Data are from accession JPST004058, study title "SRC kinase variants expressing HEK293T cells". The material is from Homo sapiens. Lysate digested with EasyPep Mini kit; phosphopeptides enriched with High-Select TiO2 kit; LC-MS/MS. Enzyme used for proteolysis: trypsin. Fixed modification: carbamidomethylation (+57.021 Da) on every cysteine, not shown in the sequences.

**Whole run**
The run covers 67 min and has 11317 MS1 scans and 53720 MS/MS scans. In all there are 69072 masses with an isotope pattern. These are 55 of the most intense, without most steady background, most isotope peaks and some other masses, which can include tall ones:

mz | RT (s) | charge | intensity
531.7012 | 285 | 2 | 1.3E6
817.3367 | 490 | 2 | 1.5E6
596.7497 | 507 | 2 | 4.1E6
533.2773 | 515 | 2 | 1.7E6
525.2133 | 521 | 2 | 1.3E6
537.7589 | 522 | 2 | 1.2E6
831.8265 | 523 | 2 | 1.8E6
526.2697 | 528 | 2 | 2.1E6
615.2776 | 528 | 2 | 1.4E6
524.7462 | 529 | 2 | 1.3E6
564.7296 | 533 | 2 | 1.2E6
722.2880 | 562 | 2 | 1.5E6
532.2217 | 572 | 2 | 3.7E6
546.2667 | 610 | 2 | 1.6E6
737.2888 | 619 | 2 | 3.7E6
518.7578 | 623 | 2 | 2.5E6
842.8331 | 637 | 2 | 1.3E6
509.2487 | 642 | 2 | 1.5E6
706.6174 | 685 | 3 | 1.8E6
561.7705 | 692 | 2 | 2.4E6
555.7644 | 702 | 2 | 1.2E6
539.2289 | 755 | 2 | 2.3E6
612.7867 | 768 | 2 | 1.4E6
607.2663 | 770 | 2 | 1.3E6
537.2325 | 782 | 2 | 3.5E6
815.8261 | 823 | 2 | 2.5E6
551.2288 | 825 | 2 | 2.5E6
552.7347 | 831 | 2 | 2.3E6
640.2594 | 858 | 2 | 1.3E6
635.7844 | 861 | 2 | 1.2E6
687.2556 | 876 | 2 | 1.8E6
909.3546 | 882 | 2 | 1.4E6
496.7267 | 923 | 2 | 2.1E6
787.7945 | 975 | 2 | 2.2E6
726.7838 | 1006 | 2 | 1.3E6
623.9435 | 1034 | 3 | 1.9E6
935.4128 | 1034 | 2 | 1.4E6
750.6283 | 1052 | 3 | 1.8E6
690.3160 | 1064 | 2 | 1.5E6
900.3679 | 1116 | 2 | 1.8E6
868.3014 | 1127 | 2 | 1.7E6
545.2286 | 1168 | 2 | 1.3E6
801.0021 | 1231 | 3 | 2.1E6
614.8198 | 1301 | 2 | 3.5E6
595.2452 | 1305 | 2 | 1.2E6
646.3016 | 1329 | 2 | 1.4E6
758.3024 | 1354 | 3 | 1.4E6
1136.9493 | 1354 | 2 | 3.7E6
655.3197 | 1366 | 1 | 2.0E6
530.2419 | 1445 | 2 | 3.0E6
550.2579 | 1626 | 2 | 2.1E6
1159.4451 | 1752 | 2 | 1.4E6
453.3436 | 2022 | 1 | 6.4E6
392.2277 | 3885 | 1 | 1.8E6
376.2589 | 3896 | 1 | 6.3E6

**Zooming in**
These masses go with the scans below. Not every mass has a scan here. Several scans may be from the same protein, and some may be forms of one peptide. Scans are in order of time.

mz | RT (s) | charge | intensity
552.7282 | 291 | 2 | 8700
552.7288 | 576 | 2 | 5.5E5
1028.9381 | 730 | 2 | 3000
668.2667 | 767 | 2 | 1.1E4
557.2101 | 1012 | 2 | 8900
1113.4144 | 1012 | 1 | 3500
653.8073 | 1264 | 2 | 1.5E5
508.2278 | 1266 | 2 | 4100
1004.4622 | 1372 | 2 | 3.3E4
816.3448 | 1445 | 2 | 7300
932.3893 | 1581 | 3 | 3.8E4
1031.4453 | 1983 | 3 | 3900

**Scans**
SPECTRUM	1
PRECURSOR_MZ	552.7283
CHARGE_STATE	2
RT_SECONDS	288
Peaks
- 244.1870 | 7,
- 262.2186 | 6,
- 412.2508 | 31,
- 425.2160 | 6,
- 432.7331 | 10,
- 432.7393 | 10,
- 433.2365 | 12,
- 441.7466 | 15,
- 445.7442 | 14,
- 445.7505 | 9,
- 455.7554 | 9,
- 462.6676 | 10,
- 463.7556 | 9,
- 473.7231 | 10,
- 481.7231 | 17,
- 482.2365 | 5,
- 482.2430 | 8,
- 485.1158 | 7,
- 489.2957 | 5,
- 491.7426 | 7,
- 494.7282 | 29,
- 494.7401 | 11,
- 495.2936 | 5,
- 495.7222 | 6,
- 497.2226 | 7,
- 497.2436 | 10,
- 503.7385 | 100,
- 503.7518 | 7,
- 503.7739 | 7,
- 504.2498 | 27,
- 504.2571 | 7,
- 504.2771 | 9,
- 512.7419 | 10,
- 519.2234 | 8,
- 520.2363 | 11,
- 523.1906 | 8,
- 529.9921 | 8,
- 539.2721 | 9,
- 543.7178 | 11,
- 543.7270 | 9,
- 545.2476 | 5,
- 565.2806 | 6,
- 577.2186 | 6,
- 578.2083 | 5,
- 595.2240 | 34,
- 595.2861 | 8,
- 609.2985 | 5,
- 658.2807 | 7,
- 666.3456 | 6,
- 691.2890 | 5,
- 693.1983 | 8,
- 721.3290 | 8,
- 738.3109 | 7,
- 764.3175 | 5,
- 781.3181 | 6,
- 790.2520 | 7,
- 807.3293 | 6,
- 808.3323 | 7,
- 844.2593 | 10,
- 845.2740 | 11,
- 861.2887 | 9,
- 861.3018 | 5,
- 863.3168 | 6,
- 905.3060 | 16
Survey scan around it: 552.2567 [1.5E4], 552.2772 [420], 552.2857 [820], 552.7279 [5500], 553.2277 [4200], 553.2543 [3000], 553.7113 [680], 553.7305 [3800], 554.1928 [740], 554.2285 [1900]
Call: S[Phospho]RSTT[Phospho]PAPK
Confidence in the match: about even, 40%
Close rivals: SRS[Phospho]TT[Phospho]PAPK - less likely, 25%; S[Phospho]RS[Phospho]TTPAPK - less likely, 15%; SRST[Phospho]T[Phospho]PAPK - less likely, 5%
The site of the modification is ambiguous.
Explained peaks (first sequence): 412.2508 y4, 495.2936 y5-H3PO4, 503.7385 parent-H3PO4++, 543.7270 parent-H2O++, 595.2240 b5-H3PO4, 693.1983 b5, 764.3175 y7-NH3, 790.2520 b6, 844.2593 b7-NH3, 861.2887 b7

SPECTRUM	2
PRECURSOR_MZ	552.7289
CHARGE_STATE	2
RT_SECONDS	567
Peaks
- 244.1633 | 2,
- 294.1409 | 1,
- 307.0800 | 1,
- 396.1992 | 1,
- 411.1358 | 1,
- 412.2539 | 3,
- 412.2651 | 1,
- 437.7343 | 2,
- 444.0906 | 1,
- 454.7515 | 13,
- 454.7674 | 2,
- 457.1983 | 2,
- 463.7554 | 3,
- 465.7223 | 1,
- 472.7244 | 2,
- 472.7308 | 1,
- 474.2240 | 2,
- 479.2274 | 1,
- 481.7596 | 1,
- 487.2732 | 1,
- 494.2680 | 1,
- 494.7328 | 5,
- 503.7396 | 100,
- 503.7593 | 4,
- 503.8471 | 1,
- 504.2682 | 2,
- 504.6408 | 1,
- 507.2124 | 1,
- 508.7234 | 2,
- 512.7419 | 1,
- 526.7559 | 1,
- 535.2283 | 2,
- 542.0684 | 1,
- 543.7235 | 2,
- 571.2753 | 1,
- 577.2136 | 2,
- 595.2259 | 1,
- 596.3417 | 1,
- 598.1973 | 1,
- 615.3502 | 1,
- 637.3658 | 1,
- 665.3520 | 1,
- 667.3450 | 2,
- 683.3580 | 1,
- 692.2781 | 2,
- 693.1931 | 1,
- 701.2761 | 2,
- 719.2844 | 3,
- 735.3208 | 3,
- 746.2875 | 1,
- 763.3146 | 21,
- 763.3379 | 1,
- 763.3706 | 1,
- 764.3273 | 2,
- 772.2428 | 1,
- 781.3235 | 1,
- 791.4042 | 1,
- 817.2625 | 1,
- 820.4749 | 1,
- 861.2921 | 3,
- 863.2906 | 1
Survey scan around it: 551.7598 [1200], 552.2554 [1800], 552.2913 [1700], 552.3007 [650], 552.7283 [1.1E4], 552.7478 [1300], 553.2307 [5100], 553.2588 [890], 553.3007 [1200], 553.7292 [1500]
Call: S[Phospho]RSTT[Phospho]PAPK
Confidence in the match: about even, 55%
Close rivals: SRS[Phospho]TT[Phospho]PAPK - less likely, 15%; S[Phospho]RST[Phospho]TPAPK - less likely, 15%; SRS[Phospho]T[Phospho]TPAPK - less likely, 5%
The site of the modification is ambiguous.
Explained peaks (first sequence): 244.1633 y2, 307.0800 b2-NH3, 411.1358 b3, 412.2539 y4, 503.7396 parent-H3PO4++, 543.7235 parent-H2O++, 595.2259 b5-H3PO4, 596.3417 y6-H3PO4, 683.3580 y7-H3PO4, 692.2781 b6-H3PO4, 693.1931 b5, 763.3146 b7-H3PO4, 763.3379 y7-H2O, 764.3273 y7-NH3, 772.2428 b6-H2O, 861.2921 b7

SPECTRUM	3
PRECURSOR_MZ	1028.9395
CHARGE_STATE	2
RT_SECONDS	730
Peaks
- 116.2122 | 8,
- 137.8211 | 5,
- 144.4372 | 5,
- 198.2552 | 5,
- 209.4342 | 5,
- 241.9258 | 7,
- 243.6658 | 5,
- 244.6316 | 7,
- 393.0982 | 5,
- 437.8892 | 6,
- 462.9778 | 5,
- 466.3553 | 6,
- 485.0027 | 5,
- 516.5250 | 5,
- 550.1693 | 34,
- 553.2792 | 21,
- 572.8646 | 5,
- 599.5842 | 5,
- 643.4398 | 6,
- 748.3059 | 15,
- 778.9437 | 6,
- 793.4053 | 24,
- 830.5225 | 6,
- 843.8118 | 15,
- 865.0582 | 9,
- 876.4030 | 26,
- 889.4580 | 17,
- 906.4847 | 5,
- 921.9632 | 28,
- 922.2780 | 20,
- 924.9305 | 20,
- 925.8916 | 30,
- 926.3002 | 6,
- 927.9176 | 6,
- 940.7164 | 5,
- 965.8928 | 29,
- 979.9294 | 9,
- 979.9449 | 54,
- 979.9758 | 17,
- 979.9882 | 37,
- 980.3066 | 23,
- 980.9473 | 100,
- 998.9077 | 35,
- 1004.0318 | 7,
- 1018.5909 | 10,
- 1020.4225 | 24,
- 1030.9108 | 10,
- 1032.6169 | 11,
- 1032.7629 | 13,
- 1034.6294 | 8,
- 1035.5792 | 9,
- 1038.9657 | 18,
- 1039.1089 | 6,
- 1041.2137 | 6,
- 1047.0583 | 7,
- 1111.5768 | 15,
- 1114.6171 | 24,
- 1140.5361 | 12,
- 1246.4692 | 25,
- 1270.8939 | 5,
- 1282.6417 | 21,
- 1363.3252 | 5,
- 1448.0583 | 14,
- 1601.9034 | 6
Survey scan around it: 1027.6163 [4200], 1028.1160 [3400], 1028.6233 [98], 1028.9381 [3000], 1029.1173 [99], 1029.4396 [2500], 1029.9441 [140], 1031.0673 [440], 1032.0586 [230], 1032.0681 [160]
Call: HAS[Phospho]SSPES[Phospho]PKPAPAPGSHR
Confidence in the match: less likely, 20%
Close rivals: HASSS[Phospho]PES[Phospho]PKPAPAPGSHR - less likely, 15%; HASS[Phospho]SPES[Phospho]PKPAPAPGSHR - less likely, 15%; HASS[Phospho]S[Phospho]PESPKPAPAPGSHR - less likely, 5%
The site of the modification is ambiguous.
Explained peaks (first sequence): 550.1693 b5, 553.2792 y5, 889.4580 y9, 979.9449 parent-H3PO4++, 1020.4225 parent-NH3++, 1114.6171 y11

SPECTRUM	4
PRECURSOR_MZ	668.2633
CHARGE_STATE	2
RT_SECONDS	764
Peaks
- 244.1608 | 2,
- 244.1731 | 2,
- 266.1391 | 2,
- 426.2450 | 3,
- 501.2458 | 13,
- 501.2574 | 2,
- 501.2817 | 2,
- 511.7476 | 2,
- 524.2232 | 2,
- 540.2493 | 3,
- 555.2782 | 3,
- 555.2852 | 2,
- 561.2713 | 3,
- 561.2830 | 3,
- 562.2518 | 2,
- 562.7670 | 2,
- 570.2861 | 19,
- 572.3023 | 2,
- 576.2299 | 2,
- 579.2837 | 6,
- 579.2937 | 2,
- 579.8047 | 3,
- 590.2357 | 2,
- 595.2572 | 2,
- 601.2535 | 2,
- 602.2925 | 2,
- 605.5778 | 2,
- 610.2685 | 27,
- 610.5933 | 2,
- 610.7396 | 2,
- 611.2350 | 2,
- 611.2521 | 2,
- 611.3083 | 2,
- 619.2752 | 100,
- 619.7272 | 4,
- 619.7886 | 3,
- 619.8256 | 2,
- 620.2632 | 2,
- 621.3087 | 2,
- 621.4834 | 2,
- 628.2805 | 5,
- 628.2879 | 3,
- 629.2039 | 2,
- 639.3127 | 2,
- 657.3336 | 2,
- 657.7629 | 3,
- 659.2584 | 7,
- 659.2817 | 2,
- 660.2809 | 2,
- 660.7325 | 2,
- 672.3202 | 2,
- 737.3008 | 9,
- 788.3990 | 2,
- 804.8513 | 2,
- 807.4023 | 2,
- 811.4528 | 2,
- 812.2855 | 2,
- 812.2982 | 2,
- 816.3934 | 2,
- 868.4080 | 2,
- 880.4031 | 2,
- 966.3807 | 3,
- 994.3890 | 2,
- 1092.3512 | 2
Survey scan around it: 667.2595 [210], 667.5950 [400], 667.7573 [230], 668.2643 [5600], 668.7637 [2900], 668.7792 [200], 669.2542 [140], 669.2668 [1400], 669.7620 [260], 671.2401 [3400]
Call: RS[Phospho]LSGSS[Phospho]PCPK
Confidence in the match: about even, 60%
Close rivals: RSLS[Phospho]GSS[Phospho]PCPK - less likely, 25%
The site of the modification is ambiguous.
Explained peaks (first sequence): 244.1608 y2, 426.2450 b4-H3PO4, 501.2458 y4, 524.2232 b4, 570.2861 b6-H3PO4, 619.2752 parent-H3PO4++, 659.2584 parent-H2O++, 737.3008 b7-H3PO4, 812.2982 y7, 994.3890 b9-H3PO4, 1092.3512 b9

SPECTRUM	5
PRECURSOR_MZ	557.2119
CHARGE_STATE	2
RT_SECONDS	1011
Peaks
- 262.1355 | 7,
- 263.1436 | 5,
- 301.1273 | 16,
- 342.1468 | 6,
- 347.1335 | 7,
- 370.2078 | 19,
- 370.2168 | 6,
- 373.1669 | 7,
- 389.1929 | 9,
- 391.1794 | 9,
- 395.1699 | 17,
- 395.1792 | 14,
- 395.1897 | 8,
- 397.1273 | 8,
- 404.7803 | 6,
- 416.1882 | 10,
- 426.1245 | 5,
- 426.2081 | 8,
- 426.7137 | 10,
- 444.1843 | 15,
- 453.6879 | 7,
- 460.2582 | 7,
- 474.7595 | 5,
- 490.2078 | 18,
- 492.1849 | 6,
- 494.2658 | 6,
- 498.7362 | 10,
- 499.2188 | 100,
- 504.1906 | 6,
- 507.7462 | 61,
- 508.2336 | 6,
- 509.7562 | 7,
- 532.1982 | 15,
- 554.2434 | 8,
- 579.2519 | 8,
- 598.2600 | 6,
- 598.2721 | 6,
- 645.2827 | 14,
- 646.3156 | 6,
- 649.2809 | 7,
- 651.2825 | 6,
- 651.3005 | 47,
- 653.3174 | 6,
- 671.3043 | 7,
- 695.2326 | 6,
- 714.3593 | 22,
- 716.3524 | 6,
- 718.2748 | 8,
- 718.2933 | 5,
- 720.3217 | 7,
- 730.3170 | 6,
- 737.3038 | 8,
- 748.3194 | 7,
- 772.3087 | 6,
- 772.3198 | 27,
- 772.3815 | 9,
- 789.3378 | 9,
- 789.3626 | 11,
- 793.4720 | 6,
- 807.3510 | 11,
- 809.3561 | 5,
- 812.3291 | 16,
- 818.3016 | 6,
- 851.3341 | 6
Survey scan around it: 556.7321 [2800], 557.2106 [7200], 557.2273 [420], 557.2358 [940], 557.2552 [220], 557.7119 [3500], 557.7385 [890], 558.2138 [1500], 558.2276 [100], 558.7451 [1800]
Call: [Gln->pyro-Glu]-QPSS[Phospho]PYEDK
Confidence in the match: highly likely, 85%
Close rivals: [Gln->pyro-Glu]-QPS[Phospho]SPYEDK - less likely, 5%
The site of the modification is ambiguous.
Explained peaks (first sequence): 262.1355 y2, 373.1669 y3-H2O, 391.1794 y3, 554.2434 y4, 651.3005 y5, 720.3217 y6-H3PO4, 807.3510 y7-H3PO4, 818.3016 y6

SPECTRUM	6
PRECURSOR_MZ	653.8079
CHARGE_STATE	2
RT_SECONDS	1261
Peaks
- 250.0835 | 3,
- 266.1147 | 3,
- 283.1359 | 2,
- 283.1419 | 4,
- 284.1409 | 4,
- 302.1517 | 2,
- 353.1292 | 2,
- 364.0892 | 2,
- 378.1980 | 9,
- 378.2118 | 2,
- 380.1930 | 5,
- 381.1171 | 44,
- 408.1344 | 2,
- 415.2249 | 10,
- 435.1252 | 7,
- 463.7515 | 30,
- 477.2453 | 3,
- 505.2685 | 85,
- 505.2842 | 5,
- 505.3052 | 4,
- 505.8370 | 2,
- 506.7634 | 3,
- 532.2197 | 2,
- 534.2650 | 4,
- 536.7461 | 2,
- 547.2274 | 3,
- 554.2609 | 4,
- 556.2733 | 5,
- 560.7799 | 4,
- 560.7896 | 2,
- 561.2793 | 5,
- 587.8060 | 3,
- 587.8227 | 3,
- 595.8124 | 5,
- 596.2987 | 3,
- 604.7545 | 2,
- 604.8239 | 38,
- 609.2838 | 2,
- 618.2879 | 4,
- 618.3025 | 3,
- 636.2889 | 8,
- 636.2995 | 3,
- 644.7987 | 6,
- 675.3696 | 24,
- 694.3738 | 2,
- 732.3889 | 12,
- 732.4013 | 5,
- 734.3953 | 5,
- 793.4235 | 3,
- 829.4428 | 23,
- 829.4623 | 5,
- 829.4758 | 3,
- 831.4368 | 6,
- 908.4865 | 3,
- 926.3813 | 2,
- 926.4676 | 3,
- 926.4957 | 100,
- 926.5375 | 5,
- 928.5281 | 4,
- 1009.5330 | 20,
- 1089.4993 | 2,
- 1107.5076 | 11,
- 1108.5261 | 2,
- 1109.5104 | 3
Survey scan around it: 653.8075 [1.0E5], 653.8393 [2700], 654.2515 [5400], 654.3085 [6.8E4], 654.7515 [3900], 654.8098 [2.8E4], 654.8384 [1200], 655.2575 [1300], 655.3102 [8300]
Call: AQT[Phospho]PPGPSLSGSK
Confidence in the match: almost certain, 99%
Explained peaks: 283.1419 b3-H3PO4, 364.0892 b3-NH3, 378.1980 y4, 380.1930 b4-H3PO4, 381.1171 b3, 415.2249 y9++, 463.7515 y10++, 477.2453 b5-H3PO4, 505.2685 y11-H3PO4++, 534.2650 b6-H3PO4, 554.2609 y11++, 604.8239 parent-H3PO4++, 609.2838 y12-H2O++, 618.2879 y12++, 644.7987 parent-H2O++, 675.3696 y7, 732.3889 y8, 829.4428 y9, 831.4368 b9-H3PO4, 908.4865 y10-H2O, 926.4957 y10, 1009.5330 y11-H3PO4, 1089.4993 y11-H2O, 1107.5076 y11

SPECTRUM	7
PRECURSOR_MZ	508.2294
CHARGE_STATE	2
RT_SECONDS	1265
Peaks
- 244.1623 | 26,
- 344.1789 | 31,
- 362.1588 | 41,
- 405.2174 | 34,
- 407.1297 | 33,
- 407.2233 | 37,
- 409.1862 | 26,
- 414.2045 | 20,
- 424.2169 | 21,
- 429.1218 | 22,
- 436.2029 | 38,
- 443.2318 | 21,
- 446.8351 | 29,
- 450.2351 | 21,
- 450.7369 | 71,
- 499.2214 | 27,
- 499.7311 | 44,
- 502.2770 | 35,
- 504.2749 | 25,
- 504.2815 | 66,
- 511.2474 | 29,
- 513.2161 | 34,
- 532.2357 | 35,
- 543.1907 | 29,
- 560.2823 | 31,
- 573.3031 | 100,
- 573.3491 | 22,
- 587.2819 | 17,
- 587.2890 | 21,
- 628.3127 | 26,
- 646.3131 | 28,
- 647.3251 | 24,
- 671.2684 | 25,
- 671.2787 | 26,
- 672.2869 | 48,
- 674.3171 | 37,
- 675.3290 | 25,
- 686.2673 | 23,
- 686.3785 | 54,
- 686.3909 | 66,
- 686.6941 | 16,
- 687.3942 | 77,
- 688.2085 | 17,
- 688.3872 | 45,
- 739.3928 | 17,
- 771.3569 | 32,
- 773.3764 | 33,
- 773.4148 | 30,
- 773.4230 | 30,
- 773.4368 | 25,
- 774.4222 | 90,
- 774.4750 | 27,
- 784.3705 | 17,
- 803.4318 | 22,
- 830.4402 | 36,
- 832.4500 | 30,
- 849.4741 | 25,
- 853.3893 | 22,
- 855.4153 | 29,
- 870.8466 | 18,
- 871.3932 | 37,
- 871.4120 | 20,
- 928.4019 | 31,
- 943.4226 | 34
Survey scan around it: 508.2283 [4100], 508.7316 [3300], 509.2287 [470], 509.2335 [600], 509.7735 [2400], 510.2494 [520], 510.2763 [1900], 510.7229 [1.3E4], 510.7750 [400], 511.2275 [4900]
Call: SGSIS[Phospho]PYPK
Confidence in the match: almost certain, 99%
Explained peaks: 244.1623 y2, 407.2233 y3, 414.2045 b5-H3PO4, 436.2029 y7++, 499.2214 parent-H2O++, 504.2815 y4, 511.2474 b6-H3PO4, 573.3031 y5-H3PO4, 671.2787 y5, 674.3171 b7-H3PO4, 686.3909 y6-H3PO4, 771.3569 b8-H3PO4, 773.4230 y7-H3PO4, 784.3705 y6, 830.4402 y8-H3PO4, 853.3893 y7-H2O, 871.3932 y7, 928.4019 y8

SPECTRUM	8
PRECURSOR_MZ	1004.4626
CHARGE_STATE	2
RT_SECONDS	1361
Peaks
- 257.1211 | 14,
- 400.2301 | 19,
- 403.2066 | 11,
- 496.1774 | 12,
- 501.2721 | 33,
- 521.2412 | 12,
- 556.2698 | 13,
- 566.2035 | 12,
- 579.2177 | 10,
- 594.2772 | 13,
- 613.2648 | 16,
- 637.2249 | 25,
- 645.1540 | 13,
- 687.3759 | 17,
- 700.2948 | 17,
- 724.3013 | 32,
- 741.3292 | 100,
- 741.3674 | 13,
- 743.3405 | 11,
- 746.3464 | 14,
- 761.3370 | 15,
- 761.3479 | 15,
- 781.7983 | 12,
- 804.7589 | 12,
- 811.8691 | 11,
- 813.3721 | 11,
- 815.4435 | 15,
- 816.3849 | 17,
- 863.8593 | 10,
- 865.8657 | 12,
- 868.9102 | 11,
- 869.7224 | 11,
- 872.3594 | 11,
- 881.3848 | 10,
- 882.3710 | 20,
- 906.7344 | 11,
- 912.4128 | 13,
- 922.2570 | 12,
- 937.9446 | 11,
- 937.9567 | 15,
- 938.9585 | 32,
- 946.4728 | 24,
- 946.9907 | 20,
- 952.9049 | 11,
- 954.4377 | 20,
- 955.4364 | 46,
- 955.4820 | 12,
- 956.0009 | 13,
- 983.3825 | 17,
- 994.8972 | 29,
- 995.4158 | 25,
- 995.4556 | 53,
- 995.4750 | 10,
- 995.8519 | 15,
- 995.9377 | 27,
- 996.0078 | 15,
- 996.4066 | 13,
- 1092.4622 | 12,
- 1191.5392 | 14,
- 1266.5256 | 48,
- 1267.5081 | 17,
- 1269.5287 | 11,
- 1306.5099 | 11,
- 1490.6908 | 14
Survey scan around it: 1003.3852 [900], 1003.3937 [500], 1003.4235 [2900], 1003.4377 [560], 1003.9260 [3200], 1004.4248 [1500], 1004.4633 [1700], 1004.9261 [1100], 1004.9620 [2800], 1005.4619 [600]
Call: QGSITS[Phospho]PQANEQSVTPQR
Confidence in the match: more likely than not, 75%
Close rivals: QGSIT[Phospho]SPQANEQSVTPQR - less likely, 15%
The site of the modification is ambiguous.
Explained peaks (first sequence): 400.2301 y3, 501.2721 y4, 521.2412 y9-NH3++, 556.2698 b6-H3PO4, 637.2249 b6-NH3, 687.3759 y6, 761.3370 y13++, 811.8691 y14++, 815.4435 y7, 955.4820 parent-H3PO4++, 995.4556 parent-H2O++, 995.9377 parent-NH3++

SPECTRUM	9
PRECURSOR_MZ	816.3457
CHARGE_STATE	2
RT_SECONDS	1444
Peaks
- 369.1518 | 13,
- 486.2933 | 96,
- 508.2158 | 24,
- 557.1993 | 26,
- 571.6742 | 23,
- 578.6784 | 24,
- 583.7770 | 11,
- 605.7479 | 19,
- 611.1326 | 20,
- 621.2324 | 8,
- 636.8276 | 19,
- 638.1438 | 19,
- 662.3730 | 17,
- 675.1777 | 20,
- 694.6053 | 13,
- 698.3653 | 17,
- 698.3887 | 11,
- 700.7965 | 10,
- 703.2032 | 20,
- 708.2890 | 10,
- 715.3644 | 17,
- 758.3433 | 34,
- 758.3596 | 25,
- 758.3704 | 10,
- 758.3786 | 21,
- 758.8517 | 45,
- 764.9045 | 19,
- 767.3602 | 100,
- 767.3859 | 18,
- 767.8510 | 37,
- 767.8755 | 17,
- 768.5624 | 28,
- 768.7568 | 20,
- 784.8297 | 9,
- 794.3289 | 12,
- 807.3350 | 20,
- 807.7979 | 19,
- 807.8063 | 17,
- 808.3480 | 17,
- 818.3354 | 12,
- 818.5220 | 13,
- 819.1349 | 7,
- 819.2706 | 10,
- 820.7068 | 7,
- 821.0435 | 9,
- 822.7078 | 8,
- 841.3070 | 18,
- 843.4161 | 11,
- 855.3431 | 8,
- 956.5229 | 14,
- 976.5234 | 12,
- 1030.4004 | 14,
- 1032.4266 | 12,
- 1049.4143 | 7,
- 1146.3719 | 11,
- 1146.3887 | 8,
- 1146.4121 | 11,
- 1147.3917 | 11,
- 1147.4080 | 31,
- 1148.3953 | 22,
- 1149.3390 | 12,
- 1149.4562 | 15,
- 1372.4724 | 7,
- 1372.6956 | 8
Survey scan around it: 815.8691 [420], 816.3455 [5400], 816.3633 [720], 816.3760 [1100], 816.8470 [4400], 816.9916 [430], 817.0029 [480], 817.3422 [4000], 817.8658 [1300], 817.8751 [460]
Call: RSCFESS[Phospho]PDPELK
Confidence in the match: about even, 50%
Close rivals: RSCFES[Phospho]SPDPELK - less likely, 30%; RS[Phospho]CFESSPDPELK - less likely, 5%
The site of the modification is ambiguous.
Explained peaks (first sequence): 486.2933 y4, 605.7479 y10-H2O++, 698.3653 y6, 767.3602 parent-H3PO4++, 767.3859 y7-H3PO4, 807.3350 parent-H2O++, 1146.3887 b9, 1147.3917 b9 isotope, 1372.4724 b11

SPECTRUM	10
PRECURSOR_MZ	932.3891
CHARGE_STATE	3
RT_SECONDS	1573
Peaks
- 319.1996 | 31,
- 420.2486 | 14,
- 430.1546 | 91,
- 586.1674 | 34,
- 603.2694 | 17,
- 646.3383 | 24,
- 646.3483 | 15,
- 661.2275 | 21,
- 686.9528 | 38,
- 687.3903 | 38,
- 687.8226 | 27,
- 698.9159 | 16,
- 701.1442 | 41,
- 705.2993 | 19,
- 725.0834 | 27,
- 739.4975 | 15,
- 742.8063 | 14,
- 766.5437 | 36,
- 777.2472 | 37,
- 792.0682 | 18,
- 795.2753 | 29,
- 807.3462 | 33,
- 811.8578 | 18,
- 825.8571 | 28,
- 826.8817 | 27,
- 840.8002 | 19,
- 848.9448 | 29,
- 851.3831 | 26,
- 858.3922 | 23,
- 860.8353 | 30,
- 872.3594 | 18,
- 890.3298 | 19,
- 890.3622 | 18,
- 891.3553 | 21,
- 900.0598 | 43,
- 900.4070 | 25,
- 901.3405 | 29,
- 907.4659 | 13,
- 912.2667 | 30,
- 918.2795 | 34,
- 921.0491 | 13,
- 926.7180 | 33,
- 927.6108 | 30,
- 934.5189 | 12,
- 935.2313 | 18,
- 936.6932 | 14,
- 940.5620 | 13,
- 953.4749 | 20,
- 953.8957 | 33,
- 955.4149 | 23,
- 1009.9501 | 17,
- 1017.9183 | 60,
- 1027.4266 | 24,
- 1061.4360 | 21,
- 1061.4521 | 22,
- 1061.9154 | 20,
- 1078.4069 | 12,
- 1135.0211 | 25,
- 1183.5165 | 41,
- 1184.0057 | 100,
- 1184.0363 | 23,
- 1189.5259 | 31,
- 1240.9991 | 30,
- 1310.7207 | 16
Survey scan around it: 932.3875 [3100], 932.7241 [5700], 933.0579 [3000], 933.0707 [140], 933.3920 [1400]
Call: GEGDAPFSEPGTTSTQRPS[Phospho]S[Phospho]PETATK
Confidence in the match: less likely, 30%
Close rivals: GEGDAPFSEPGTTS[Phospho]TQRPSS[Phospho]PETATK - less likely, 20%; GEGDAPFSEPGTT[Phospho]STQRPSS[Phospho]PETATK - less likely, 10%; GEGDAPFSEPGTTST[Phospho]QRPSS[Phospho]PETATK - less likely, 5%
The site of the modification is ambiguous.
Explained peaks (first sequence): 319.1996 y3, 420.2486 y4, 430.1546 b5, 646.3383 y6, 825.8571 y14++, 851.3831 b17-NH3++, 872.3594 b9-H2O, 890.3622 b9, 926.7180 parent-NH3+++, 1017.9183 y18++, 1061.4360 y19++, 1183.5165 y21++

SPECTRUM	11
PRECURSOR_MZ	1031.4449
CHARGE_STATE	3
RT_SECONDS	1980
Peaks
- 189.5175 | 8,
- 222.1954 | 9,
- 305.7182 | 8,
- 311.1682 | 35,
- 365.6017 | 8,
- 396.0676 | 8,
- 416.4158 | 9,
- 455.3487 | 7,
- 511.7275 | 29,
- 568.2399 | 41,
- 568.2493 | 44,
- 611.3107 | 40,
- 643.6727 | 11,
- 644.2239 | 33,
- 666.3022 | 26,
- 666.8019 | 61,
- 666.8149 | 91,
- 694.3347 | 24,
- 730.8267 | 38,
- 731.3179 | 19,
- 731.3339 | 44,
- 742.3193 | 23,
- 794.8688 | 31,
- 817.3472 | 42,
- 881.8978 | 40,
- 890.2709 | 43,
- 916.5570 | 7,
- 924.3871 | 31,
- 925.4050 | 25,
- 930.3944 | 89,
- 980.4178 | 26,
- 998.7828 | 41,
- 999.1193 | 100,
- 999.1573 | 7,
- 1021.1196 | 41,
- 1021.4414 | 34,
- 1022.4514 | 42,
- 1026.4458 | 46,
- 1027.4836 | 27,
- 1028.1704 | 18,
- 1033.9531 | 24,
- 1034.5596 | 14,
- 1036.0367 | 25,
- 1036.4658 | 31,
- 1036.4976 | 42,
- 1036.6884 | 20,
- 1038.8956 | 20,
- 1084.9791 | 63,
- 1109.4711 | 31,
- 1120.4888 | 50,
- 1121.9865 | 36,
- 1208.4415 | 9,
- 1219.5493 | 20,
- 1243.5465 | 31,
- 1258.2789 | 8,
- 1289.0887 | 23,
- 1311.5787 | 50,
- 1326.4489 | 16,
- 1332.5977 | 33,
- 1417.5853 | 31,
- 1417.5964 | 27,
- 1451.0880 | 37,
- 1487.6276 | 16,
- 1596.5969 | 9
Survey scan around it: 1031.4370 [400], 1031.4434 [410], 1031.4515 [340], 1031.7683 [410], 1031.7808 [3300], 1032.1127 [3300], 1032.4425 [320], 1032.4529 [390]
Call: HGGS[Phospho]PQPLATT[Phospho]PLSQEPVNPPSEAS[Phospho]PTR
Confidence in the match: about even, 50%
Close rivals: HGGS[Phospho]PQPLATTPLS[Phospho]QEPVNPPSEAS[Phospho]PTR - less likely, 10%; HGGS[Phospho]PQPLATT[Phospho]PLSQEPVNPPSEASPT[Phospho]R - less likely, 5%
The site of the modification is ambiguous.
Explained peaks (first sequence): 568.2399 y10++, 644.2239 b6, 666.3022 y12++, 730.8267 y13++, 731.3339 y13++ isotope, 794.8688 y14++, 924.3871 y8, 925.4050 b9, 998.7828 parent-H3PO4+++, 999.1193 parent-H3PO4+++ isotope, 1021.4414 y9, 1022.4514 y9 isotope, 1026.4458 b10, 1033.9531 y18++, 1036.4658 b19++, 1084.9791 b20++, 1109.4711 b11-H3PO4, 1289.0887 y23++, 1311.5787 b25-H3PO4++, 1417.5964 b13, 1451.0880 b27-NH3++, 1487.6276 b14-NH3

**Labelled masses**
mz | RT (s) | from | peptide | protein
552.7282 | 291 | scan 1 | S[Phospho]RSTT[Phospho]PAPK (site uncertain) | SRRM2
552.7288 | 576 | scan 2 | S[Phospho]RSTT[Phospho]PAPK (site uncertain) | SRRM2
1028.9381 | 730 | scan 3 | HAS[Phospho]SSPES[Phospho]PKPAPAPGSHR (only a guess) | SRRM2, if the peptide is right
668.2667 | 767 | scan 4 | RS[Phospho]LSGSS[Phospho]PCPK (site uncertain) | SRRM2
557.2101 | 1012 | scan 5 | [Gln->pyro-Glu]-QPSS[Phospho]PYEDK (site uncertain) | SRRM2
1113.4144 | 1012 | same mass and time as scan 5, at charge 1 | [Gln->pyro-Glu]-QPSS[Phospho]PYEDK (site uncertain) | SRRM2
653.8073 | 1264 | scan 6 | AQT[Phospho]PPGPSLSGSK | SRRM2
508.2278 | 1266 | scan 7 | SGSIS[Phospho]PYPK | SRRM2
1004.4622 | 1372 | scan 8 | QGSITS[Phospho]PQANEQSVTPQR (site uncertain) | SRRM2
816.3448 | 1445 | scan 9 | RSCFESS[Phospho]PDPELK (site uncertain) | SRRM2
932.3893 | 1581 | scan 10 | GEGDAPFSEPGTTSTQRPS[Phospho]S[Phospho]PETATK (only a guess) | SRRM2, if the peptide is right
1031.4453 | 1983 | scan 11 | HGGS[Phospho]PQPLATT[Phospho]PLSQEPVNPPSEAS[Phospho]PTR (only a guess) | SRRM2, if the peptide is right

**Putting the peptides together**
- Scans 1, 2, 4, 5, 6, 7, 8 and 9: 7 peptides of Serine/arginine repetitive matrix protein 2 (SRRM2, Q9UQ35). These scans cover residues 248-256, 330-338, 777-787, 852-882, 990-998 and 1001-1013 of its 2752 residues. Scans 3, 10 and 11 may belong here too.